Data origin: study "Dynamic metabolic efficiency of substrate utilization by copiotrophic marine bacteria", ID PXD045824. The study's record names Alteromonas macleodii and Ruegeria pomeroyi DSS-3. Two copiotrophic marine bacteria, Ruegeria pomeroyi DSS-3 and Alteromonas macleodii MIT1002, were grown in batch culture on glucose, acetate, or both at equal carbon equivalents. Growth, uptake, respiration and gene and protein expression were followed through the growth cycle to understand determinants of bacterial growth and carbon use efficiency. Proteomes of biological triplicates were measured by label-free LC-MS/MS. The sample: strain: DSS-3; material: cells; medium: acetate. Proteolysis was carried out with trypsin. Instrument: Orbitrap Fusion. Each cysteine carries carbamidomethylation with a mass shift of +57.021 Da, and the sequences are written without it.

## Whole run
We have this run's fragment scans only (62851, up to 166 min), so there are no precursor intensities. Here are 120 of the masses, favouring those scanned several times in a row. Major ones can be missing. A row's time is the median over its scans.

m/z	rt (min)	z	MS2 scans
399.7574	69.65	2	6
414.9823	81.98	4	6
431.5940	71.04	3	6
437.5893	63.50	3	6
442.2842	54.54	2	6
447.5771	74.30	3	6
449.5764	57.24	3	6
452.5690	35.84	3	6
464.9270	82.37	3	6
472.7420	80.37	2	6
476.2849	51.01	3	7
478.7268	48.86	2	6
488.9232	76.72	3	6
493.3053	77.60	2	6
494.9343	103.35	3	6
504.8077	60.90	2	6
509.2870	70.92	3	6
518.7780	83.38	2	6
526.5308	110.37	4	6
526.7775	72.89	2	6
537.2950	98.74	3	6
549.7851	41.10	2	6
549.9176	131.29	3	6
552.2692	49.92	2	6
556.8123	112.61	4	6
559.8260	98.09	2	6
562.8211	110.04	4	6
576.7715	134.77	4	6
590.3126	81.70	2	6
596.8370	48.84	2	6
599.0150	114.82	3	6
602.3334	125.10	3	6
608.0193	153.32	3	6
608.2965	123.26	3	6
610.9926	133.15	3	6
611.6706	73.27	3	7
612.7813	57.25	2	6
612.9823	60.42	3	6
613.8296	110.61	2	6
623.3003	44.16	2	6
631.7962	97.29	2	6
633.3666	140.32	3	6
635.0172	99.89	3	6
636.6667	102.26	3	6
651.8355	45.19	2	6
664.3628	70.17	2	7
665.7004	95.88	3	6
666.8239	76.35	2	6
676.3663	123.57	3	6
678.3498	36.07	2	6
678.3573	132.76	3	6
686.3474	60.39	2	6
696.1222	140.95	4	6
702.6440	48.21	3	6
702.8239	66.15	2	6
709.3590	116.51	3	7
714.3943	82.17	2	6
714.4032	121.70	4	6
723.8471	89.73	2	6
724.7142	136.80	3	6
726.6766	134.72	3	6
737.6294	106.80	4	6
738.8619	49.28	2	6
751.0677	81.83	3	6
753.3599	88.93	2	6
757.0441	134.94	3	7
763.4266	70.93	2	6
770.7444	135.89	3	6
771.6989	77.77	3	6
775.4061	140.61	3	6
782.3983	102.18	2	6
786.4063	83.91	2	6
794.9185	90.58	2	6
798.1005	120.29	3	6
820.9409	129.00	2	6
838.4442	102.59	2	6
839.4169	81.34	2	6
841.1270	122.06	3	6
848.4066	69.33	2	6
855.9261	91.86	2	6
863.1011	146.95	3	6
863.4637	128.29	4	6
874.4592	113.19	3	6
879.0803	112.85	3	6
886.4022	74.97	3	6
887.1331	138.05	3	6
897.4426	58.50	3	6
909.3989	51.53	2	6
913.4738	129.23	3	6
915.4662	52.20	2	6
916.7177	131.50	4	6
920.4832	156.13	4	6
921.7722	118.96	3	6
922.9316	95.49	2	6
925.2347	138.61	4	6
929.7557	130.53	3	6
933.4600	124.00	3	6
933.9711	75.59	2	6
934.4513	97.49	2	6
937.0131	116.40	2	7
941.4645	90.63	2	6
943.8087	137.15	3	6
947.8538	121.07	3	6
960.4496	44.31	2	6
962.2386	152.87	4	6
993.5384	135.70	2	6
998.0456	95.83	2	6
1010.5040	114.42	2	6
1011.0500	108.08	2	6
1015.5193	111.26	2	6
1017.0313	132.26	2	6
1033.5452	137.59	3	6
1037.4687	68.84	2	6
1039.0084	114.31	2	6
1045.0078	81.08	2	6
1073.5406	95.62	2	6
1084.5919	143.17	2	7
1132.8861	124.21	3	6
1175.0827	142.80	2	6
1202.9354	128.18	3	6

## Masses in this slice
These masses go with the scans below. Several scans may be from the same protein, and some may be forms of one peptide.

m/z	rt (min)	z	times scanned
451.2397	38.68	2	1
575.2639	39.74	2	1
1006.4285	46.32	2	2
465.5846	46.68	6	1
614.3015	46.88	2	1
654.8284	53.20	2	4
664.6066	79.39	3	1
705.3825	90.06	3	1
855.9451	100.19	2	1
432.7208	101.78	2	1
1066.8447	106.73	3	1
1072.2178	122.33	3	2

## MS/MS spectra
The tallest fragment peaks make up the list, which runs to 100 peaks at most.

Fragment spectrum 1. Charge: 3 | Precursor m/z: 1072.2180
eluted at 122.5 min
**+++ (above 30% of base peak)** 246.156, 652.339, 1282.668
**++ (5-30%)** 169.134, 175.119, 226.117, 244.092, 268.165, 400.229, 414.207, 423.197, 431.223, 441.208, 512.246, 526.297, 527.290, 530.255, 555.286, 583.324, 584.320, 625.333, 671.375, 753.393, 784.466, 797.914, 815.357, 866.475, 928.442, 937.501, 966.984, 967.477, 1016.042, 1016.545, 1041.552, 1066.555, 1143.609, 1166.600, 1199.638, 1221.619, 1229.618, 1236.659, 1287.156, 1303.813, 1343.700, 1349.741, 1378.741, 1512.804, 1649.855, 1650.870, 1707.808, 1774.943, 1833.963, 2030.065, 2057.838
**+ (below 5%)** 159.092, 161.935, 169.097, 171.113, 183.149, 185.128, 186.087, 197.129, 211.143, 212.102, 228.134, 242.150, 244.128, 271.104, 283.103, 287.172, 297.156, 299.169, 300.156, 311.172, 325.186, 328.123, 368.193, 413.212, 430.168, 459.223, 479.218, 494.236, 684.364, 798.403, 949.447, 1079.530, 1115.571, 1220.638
Best hit: GSSGGLALDQNGQPVALHYLGLEALTPPPDAR, probability 0.90
What each peak is:
internal PV-CO 169.134
internal GL 171.113
y1+ 175.119
internal LA 185.128
internal GQ 186.087
internal PV 197.129
internal QP 226.117
internal GGL 228.134
internal GLA 242.150
internal DQ 244.092
y2+ 246.156
internal PVA 268.165
b4-H2O+ 271.104
internal GGLA 299.169
internal ALD 300.156
internal QPV 325.186
b5-H2O+ 328.123
y7-H2O++ 368.193
a6+ 431.223
b6-H2O+ 441.208
b6+ 459.223
b7-H2O+ 512.246
b7+ 530.255
y5+ 555.286
b8-H2O+ 625.333
y6+ 652.339
y7+ 753.393
y8+ 866.475
y9+ 937.501
y10+ 1066.555
b24-NH3++ 1166.600
y23-NH3++ 1220.638
y12+ 1236.659
y13+ 1349.741
y26++ 1378.741
y14+ 1512.804
y15+ 1649.855
y15+ isotope 1650.870
y17+ 1833.963

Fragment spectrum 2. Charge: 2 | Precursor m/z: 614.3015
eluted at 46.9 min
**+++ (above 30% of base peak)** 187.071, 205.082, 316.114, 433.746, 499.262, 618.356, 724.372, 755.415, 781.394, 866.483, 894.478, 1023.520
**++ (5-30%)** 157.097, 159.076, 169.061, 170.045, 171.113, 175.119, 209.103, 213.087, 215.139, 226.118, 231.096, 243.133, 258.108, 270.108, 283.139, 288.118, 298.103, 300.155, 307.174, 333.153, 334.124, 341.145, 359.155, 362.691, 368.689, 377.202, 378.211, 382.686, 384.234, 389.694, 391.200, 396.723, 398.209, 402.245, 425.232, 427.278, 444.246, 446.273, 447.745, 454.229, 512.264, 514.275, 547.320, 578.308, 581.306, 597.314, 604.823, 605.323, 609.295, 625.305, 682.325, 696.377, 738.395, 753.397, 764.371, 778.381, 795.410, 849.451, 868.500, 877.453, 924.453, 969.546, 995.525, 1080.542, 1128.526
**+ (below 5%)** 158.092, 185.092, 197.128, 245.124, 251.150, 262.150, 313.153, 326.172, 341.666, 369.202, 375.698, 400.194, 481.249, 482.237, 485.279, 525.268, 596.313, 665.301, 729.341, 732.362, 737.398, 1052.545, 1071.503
Best hit: VGARDPQGLEGE, probability 0.99
What each peak is:
b2+ 157.097
y2-H2O+ 187.071
y2+ 205.082
internal PQG 283.139
internal GLE 300.155
y3-H2O+ 316.114
y3+ 334.124
internal DPQ 341.145
b7++ 362.691
b8-NH3++ 382.686
b4+ 384.234
b8++ 391.200
internal GARD 400.194
b9++ 447.745
b5-H2O+ 481.249
b5-NH3+ 482.237
b5+ 499.262
b10++ 512.264
internal PQGLE 525.268
b6-H2O+ 578.308
b6+ 596.313
a7+ 696.377
b7+ 724.372
y7+ 729.341
a8+ 753.397
b8-NH3+ 764.371
b8+ 781.394
a9+ 866.483
b9-NH3+ 877.453
b9+ 894.478
a10+ 995.525
b10+ 1023.520
a11+ 1052.545
y10+ 1071.503
b11+ 1080.542
y11+ 1128.526
Likely interfering peptide: AGETIHATALSR, charge 2, m/z 613.83; its peaks: y1+ 175.119, b3+ 258.108, y2+ 262.150, b4+ 359.155, y4+ 446.273, y5+ 547.320, b6+ 609.295, y6+ 618.356, y7+ 755.415, y8+ 868.500, y9+ 969.546

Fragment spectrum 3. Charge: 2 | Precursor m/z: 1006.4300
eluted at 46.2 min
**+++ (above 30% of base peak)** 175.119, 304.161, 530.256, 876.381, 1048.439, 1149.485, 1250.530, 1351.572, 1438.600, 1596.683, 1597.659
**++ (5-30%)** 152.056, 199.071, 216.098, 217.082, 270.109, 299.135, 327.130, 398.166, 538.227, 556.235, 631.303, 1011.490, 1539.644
Best hit: GASEAGTSTTTGDGGMTPEER, probability 0.99
What each peak is:
y1+ 175.119
internal SE-H2O 199.071
b3+ 216.098
internal SE 217.082
y2+ 304.161
b4-H2O+ 327.130
b5-H2O+ 398.166
y4+ 530.256
b7-H2O+ 556.235
y5+ 631.303
y8+ 876.381
y10+ 1048.439
y11+ 1149.485
b15+ 1250.530
y13+ 1351.572
y14+ 1438.600
y15+ 1539.644
y16+ 1596.683

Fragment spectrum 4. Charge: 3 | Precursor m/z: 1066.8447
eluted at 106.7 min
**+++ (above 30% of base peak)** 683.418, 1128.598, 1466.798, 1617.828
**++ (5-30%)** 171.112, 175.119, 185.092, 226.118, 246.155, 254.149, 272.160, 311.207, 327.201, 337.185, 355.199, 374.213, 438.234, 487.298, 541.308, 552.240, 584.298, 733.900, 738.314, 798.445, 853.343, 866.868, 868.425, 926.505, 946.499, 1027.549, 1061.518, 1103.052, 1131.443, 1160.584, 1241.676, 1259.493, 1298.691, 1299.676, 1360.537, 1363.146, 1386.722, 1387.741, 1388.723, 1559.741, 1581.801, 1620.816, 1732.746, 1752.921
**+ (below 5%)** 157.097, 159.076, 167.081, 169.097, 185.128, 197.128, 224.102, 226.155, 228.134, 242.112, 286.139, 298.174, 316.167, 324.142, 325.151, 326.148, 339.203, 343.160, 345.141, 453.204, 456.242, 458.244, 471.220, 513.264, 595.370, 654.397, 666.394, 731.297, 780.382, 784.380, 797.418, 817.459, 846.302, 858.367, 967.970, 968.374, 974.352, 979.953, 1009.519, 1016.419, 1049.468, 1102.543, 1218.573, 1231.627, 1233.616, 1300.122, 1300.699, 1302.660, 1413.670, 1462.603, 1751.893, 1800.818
Best hit: LGTTTGAYDDWHEGLDPAGITTQDPVLQAR, probability 0.99
What each peak is:
internal GT 159.076
internal PA 169.097
b2+ 171.112
y1+ 175.119
internal PV 197.128
internal PAG 226.118
y2+ 246.155
b3-H2O+ 254.149
b3+ 272.160
internal GLD 286.139
internal WH 324.142
internal PAGI 339.203
internal TQD 345.141
b4-H2O+ 355.199
y3+ 374.213
b5-H2O+ 456.242
y4+ 487.298
b6-H2O+ 513.264
b7-H2O+ 584.298
y6-NH3+ 666.394
y6+ 683.418
y14++ 733.900
y7+ 798.445
b16++ 866.868
y8+ 926.505
y19++ 1009.519
y9+ 1027.549
y20++ 1102.543
y20++ isotope 1103.052
y10+ 1128.598
y11+ 1241.676
y12+ 1298.691
y25++ 1363.146
y26++ 1413.670
y14+ 1466.798
b16+ 1732.746

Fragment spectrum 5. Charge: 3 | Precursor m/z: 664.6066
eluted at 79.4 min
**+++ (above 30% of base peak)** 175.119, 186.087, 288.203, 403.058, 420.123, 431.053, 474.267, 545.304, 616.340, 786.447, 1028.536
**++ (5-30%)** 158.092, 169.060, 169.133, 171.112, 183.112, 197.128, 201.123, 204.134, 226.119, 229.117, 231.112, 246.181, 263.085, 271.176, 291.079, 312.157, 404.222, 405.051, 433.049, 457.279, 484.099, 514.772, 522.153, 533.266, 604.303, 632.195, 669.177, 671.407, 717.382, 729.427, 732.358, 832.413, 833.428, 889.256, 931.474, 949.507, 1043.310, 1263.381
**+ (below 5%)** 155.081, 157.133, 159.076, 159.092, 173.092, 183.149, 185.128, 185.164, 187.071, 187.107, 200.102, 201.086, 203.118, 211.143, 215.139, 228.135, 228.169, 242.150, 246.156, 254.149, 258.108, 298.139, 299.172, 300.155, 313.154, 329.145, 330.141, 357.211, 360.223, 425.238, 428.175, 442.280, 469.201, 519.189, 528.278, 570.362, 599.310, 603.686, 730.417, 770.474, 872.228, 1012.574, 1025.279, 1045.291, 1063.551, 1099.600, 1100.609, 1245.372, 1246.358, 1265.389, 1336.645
Best hit: unassigned

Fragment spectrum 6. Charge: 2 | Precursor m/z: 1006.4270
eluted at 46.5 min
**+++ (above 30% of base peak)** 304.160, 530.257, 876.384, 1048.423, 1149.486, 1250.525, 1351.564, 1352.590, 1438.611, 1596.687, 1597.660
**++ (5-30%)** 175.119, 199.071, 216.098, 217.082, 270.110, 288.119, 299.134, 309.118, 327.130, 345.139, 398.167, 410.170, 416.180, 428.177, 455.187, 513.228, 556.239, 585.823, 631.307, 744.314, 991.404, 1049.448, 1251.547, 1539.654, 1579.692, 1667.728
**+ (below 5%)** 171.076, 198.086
The same precursor as scan 3 and at about the same time. The peaks in common include scan 3's y5+, y8+, y10+, y11+, y13+, y14+, y15+ and y16+.
Best hit: GASEAGTSTTTGDGGMTPEER, probability 0.99
What each peak is:
y1+ 175.119
b3-H2O+ 198.086
internal SE-H2O 199.071
b3+ 216.098
internal SE 217.082
internal ASE-H2O 270.110
internal ASE 288.119
y2+ 304.160
b4-H2O+ 327.130
b4+ 345.139
b5-H2O+ 398.167
b5+ 416.180
b6-H2O+ 455.187
y4-NH3+ 513.228
y4+ 530.257
b7-H2O+ 556.239
y5+ 631.307
b9-H2O+ 744.314
y8+ 876.384
y9+ 991.404
y10+ 1048.423
y11+ 1149.486
b15+ 1250.525
y13+ 1351.564
y14+ 1438.611
y15+ 1539.654
y16+ 1596.687
y17+ 1667.728

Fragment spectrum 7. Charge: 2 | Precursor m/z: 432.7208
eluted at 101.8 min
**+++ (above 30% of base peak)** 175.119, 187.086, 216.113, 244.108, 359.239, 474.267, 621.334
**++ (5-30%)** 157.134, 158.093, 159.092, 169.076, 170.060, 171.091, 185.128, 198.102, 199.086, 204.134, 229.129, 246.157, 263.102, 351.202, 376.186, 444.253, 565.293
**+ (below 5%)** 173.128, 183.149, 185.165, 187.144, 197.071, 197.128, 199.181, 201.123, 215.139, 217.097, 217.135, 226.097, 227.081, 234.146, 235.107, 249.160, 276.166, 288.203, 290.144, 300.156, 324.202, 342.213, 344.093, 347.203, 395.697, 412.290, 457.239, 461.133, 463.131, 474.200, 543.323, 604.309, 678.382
Best hit: GWFDLAR, probability 0.99
What each peak is:
internal LA-CO 157.134
y1-NH3+ 158.093
imm(W) 159.092
y1+ 175.119
internal LA 185.128
a2+ 216.113
b2-H2O+ 226.097
y2-NH3+ 229.129
internal FD-CO 235.107
b2+ 244.108
y2+ 246.157
internal FD 263.102
internal DLA 300.156
y3-NH3+ 342.213
y3+ 359.239
internal FDL 376.186
y6-NH3++ 395.697
y4-NH3+ 457.239
y4+ 474.267
y5-NH3+ 604.309
y5+ 621.334

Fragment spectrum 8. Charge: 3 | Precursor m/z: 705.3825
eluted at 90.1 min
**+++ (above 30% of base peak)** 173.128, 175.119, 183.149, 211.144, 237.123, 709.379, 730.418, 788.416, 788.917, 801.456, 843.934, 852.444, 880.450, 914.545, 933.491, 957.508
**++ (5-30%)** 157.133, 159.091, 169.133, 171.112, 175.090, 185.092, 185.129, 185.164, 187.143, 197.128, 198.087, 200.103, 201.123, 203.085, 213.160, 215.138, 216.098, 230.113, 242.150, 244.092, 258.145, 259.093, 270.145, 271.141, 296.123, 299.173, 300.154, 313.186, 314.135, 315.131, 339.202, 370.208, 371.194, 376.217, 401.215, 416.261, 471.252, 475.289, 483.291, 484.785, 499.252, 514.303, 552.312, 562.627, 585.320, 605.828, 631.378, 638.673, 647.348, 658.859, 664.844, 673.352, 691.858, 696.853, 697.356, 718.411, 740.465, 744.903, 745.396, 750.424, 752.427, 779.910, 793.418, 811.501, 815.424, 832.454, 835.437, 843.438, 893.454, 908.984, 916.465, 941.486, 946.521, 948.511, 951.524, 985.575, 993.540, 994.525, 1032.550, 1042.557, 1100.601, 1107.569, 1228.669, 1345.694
Best hit: TVPIQSATFSNPINAEIRR, probability 0.99
What each peak is:
a2+ 173.128
y1+ 175.119
b2+ 201.123
internal NAE 315.131
internal PIQ 339.202
y8++ 484.785
y10++ 585.320
y17+++ 638.673
y11++ 658.859
y12++ 709.379
y13++ 744.903
y14-NH3++ 779.910
y14++ 788.416
y14++ isotope 788.917
y15-H2O++ 843.438
y15-NH3++ 843.934
y15++ 852.444
y16++ 908.984
y17-H2O++ 948.511
y8-NH3+ 951.524
y17++ 957.508
Likely interfering peptide: VAQALSSLPSEVTNSGVVTQK, charge 3, m/z 705.71; its peaks: b2+ 171.112, b3+ 299.173, b4+ 370.208, y3+ 376.217, y4+ 475.289, b5+ 483.291, y6+ 631.378, y7+ 718.411, y8+ 832.454, y13+ 1345.694

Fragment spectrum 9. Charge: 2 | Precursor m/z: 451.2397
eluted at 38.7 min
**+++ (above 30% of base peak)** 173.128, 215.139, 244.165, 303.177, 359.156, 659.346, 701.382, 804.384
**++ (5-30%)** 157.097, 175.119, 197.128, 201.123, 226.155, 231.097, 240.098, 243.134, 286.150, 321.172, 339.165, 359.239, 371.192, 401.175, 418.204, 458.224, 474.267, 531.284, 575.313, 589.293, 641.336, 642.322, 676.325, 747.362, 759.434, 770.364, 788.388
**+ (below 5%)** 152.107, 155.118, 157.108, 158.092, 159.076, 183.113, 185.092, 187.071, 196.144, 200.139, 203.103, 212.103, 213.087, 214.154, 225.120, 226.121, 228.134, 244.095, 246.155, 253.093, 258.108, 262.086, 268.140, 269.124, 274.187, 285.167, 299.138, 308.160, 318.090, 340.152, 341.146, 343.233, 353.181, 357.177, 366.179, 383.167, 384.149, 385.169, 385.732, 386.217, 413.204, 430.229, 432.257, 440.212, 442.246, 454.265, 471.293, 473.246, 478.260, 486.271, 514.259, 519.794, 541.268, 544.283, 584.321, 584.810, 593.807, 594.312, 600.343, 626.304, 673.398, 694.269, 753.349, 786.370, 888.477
Best hit: LEQIDQR, probability 0.99
What each peak is:
y1-H2O+ 157.108
y1-NH3+ 158.092
y1+ 175.119
a2+ 215.139
b2-H2O+ 225.120
internal EQ-H2O 240.098
b2+ 243.134
internal EQ 258.108
y2-H2O+ 285.167
y2-NH3+ 286.150
y2+ 303.177
y5-H2O++ 321.172
b3-H2O+ 353.181
internal QID 357.177
b3+ 371.192
y3-NH3+ 401.175
y3+ 418.204
y4-NH3+ 514.259
y4+ 531.284
y5-H2O+ 641.336
y5-NH3+ 642.322
y5+ 659.346
y6+ 788.388

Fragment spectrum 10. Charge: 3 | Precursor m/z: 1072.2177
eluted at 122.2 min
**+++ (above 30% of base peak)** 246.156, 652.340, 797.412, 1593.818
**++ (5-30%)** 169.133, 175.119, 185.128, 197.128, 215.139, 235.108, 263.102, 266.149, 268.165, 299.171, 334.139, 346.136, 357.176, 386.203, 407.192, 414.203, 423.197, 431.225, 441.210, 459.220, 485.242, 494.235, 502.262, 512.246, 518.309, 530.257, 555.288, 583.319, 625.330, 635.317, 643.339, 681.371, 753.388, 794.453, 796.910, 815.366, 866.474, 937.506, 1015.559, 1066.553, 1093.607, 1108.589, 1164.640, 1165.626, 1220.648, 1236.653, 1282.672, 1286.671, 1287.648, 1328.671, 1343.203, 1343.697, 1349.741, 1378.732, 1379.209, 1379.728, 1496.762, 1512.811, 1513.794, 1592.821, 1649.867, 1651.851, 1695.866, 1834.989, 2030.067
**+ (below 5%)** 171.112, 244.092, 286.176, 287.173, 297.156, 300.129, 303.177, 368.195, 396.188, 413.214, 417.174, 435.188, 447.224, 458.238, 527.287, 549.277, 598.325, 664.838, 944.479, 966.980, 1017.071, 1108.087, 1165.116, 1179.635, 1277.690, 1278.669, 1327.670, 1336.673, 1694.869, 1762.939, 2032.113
The same precursor as scan 1 and at about the same time. The peaks in common include scan 1's y8+, y9+, y10+, y12+, y13+, y14+, y15+ and y26++.
Best hit: GSSGGLALDQNGQPVALHYLGLEALTPPPDAR, probability 0.99
What each peak is:
internal PV-CO 169.133
internal GL 171.112
y1+ 175.119
internal LA 185.128
internal PV 197.128
internal LT 215.139
internal DQ 244.092
y2+ 246.156
internal PVA 268.165
internal ALT 286.176
internal GGLA 299.171
internal QNG 300.129
b5+ 346.136
internal LDQ 357.176
y7-H2O++ 368.195
internal PPPD 407.192
a6+ 431.225
b6-H2O+ 441.210
y4+ 458.238
b6+ 459.220
a7+ 502.262
b7-H2O+ 512.246
internal PVALH 518.309
b7+ 530.257
y5+ 555.288
b8-H2O+ 625.330
y6-NH3+ 635.317
b8+ 643.339
y6+ 652.340
internal PVALHY 681.371
y7+ 753.388
y8+ 866.474
y9+ 937.506
y19++ 1015.559
y10+ 1066.553
y21++ 1108.087
y21++ isotope 1108.589
y22++ 1165.116
y22++ isotope 1165.626
y11+ 1179.635
y23-NH3++ 1220.648
y12+ 1236.653
y24++ 1286.671
y25++ 1343.203
y25++ isotope 1343.697
y13+ 1349.741
y26++ 1378.732
b28++ 1379.209
y14+ 1512.811
y15+ 1649.867
y16+ 1762.939

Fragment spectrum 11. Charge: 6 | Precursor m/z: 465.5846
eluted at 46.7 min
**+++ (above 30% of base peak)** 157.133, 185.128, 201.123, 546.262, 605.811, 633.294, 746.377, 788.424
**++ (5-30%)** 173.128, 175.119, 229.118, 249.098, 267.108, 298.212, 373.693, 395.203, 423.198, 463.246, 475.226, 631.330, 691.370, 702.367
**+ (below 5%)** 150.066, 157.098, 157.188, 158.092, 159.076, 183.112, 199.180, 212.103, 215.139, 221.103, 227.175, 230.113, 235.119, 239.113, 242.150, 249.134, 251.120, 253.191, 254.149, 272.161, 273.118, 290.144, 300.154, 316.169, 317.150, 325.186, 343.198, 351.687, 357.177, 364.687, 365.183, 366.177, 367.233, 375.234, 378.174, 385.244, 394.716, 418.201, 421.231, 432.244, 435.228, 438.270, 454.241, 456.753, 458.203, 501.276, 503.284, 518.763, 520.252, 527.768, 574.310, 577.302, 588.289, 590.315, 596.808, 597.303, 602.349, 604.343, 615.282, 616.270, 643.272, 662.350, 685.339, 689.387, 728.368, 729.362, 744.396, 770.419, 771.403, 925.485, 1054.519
Best hit: unassigned
Part of the spectrum fits: DIAGVYHR, charge 2, m/z 465.74; its peaks: y1+ 175.119, b2+ 229.118, b3+ 300.154, b4+ 357.177, y4+ 574.310, y5+ 631.330, y6+ 702.367

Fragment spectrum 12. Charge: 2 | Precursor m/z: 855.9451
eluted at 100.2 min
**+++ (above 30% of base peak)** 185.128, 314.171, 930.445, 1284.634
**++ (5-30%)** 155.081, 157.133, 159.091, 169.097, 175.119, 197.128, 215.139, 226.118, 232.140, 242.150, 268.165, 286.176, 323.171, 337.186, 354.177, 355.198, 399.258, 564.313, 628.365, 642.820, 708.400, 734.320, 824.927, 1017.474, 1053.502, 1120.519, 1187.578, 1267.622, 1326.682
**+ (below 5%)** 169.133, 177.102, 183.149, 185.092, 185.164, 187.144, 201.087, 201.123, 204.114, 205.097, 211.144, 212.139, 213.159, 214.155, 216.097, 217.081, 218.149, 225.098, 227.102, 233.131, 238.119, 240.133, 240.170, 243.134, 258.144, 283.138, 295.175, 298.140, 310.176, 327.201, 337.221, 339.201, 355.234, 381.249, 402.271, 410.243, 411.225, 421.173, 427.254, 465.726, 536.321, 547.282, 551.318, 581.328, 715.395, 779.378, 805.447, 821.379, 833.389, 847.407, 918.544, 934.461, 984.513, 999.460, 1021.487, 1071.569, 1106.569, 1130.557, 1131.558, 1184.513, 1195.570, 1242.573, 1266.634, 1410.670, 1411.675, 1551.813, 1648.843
Best hit: LAEIPGLSPVGGCLDGR, probability 0.99
What each peak is:
internal PG 155.081
a2+ 157.133
internal PV-CO 169.133
y1+ 175.119
internal IP-CO 183.149
internal SP 185.092
b2+ 185.128
internal PV 197.128
internal AE 201.087
internal LS 201.123
internal IP 211.144
internal EI-CO 215.139
y2+ 232.140
internal GLS-H2O 240.133
internal EI 243.134
internal GLS 258.144
internal IPG 268.165
a3+ 286.176
b3+ 314.171
internal PGLS 355.198
internal IPGL 381.249
a4+ 399.258
internal AEIP 411.225
b4+ 427.254
y9++ 465.726
internal PGLSPV 551.318
b6+ 581.328
y13++ 642.820
y7+ 734.320
y8+ 833.389
y9+ 930.445
y10-H2O+ 999.460
y10+ 1017.474
y11+ 1130.557
y12+ 1187.578
y13-H2O+ 1266.634
y13+ 1284.634
Likely interfering peptide: QIIPAGQPLPPQPSANEISPEALAK, charge 3, m/z 856.13; its peaks: y2+ 218.149, b2+ 242.150, b3+ 355.234, y4+ 402.271, y6+ 628.365, b7+ 708.400, y7+ 715.395, b9+ 918.544, y10+ 1071.569, y13+ 1326.682, y16+ 1648.843

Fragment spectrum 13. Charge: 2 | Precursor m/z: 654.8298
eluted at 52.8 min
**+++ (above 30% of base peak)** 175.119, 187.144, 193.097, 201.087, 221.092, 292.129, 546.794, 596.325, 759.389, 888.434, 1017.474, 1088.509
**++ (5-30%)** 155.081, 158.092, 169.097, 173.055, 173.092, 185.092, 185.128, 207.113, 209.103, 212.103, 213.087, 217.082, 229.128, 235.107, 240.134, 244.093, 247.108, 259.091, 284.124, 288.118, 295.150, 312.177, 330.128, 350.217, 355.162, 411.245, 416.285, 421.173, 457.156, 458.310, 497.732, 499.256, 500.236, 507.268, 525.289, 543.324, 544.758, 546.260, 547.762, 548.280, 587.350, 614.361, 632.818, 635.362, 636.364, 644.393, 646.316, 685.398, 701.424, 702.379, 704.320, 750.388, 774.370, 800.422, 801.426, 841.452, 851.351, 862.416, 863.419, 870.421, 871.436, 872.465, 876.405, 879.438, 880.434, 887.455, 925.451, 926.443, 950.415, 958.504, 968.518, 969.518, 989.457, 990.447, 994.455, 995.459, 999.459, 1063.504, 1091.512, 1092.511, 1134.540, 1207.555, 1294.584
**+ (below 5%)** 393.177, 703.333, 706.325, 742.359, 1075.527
Best hit: TDAYRDEVLAR, probability 0.99
What each peak is:
y1-NH3+ 158.092
y1+ 175.119
b2+ 217.082
y2-NH3+ 229.128
b3+ 288.118
y4+ 458.310
y9++ 546.794
y5+ 587.350
precursor-NH3++ 646.316
y6+ 702.379
y7-NH3+ 841.452
b7+ 851.351
b8+ 950.415
b9+ 1063.504
b10+ 1134.540
Likely interfering peptide: GYAEEYANVHR, charge 2, m/z 654.80; its peaks: b2+ 221.092, b3+ 292.129, y2+ 312.177, y3+ 411.245, b4+ 421.173, y4+ 525.289, y5+ 596.325, y6+ 759.389, y7+ 888.434, y8+ 1017.474, y9+ 1088.509

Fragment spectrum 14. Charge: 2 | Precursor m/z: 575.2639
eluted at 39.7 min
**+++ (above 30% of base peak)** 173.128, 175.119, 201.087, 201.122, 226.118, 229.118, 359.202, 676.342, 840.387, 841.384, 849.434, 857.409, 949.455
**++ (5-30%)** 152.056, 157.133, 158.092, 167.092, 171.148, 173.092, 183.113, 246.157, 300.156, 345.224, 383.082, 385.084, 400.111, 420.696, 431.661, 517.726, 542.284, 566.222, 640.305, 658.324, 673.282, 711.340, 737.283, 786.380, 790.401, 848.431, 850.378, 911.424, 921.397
Best hit: VEALNEM[Oxidation]GDR, probability 0.90
What each peak is:
y1-NH3+ 158.092
y1+ 175.119
a2+ 201.122
b2+ 229.118
b3+ 300.156
y6+ 737.283
y7+ 850.378
y8-CH4SO+ 857.409
y8+ 921.397

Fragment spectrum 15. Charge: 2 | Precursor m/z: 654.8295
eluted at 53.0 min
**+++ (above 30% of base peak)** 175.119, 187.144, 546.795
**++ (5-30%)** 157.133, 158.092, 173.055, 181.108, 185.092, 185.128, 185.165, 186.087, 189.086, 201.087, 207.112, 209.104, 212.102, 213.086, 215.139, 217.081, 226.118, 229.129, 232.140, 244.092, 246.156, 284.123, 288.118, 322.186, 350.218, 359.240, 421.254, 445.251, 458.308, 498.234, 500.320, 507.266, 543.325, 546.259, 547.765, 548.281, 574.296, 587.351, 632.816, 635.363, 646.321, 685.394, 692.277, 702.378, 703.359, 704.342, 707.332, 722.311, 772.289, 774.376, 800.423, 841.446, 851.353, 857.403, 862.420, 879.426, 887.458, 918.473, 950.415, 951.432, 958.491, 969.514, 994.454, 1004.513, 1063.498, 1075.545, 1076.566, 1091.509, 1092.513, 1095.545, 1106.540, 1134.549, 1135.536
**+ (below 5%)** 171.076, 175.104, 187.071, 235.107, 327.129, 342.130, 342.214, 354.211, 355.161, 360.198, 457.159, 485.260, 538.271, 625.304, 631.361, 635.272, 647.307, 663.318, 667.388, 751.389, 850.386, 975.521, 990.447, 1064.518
Same precursor as scan 13 and at about the same time. Shared peaks include scan 13's b8+, b9+, b10+, y1+, y4+, y5+, y6+ and y9++.
Best hit: TDAYRDEVLAR, probability 0.99
What each peak is:
y1-NH3+ 158.092
y1+ 175.119
a2+ 189.086
b2+ 217.081
y2-NH3+ 229.129
y2+ 246.156
b3+ 288.118
y3-NH3+ 342.214
y3+ 359.240
y4+ 458.308
y9++ 546.795
y5+ 587.351
precursor-NH3++ 646.321
y6+ 702.378
b6+ 722.311
y7-NH3+ 841.446
b7+ 851.353
b8+ 950.415
y8-NH3+ 1004.513
b9+ 1063.498
y9-NH3+ 1075.545
a10+ 1106.540
b10+ 1134.549
Likely interfering peptide: TIPDEDKFQGR, charge 2, m/z 653.32; its peaks: b2+ 215.139, y2+ 232.140, y3+ 360.198, y4+ 507.266, y5+ 635.363, y7+ 879.426, y8+ 994.454, y9+ 1091.509

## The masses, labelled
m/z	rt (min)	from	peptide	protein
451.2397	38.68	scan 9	LEQIDQR	Voltage-gated sodium channel (F7IVA8)
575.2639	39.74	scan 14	VEALNEM[Oxidation]GDR	Serine protease (A0A850LGB0)
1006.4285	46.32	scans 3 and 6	GASEAGTSTTTGDGGMTPEER	Glutamate synthase family protein (Q5LT40)
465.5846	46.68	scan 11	unlabelled	-
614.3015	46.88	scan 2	VGARDPQGLEGE	Serine protease (A0A850LGB0)
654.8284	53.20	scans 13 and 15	TDAYRDEVLAR	Voltage-gated sodium channel (F7IVA8)
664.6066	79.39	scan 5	unlabelled	-
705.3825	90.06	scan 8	TVPIQSATFSNPINAEIRR	Glutamate synthase family protein (Q5LT40)
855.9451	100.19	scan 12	LAEIPGLSPVGGCLDGR	Serine protease (A0A850LGB0)
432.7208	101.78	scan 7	GWFDLAR	Serine protease (A0A850LGB0)
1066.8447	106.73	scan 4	LGTTTGAYDDWHEGLDPAGITTQDPVLQAR	Glutamate synthase family protein (Q5LT40)
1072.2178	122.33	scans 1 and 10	GSSGGLALDQNGQPVALHYLGLEALTPPPDAR	Serine protease (A0A850LGB0)

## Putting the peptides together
- Scans 1, 2, 7, 10, 12 and 14: 5 peptides of Serine protease (HW564_07770, A0A850LGB0). These scans cover residues 164-173, 282-288, 334-365, 392-408 and 660-671 of its 671 residues.
- Scans 3, 4, 6 and 8: 3 peptides of Glutamate synthase family protein (SPO1574, Q5LT40). These scans cover residues 14-32, 117-137 and 351-380 of its 450 residues.
- Scans 9, 13 and 15: 2 peptides of Voltage-gated sodium channel (SPO0030, F7IVA8). These scans cover residues 232-249 of its 258 residues.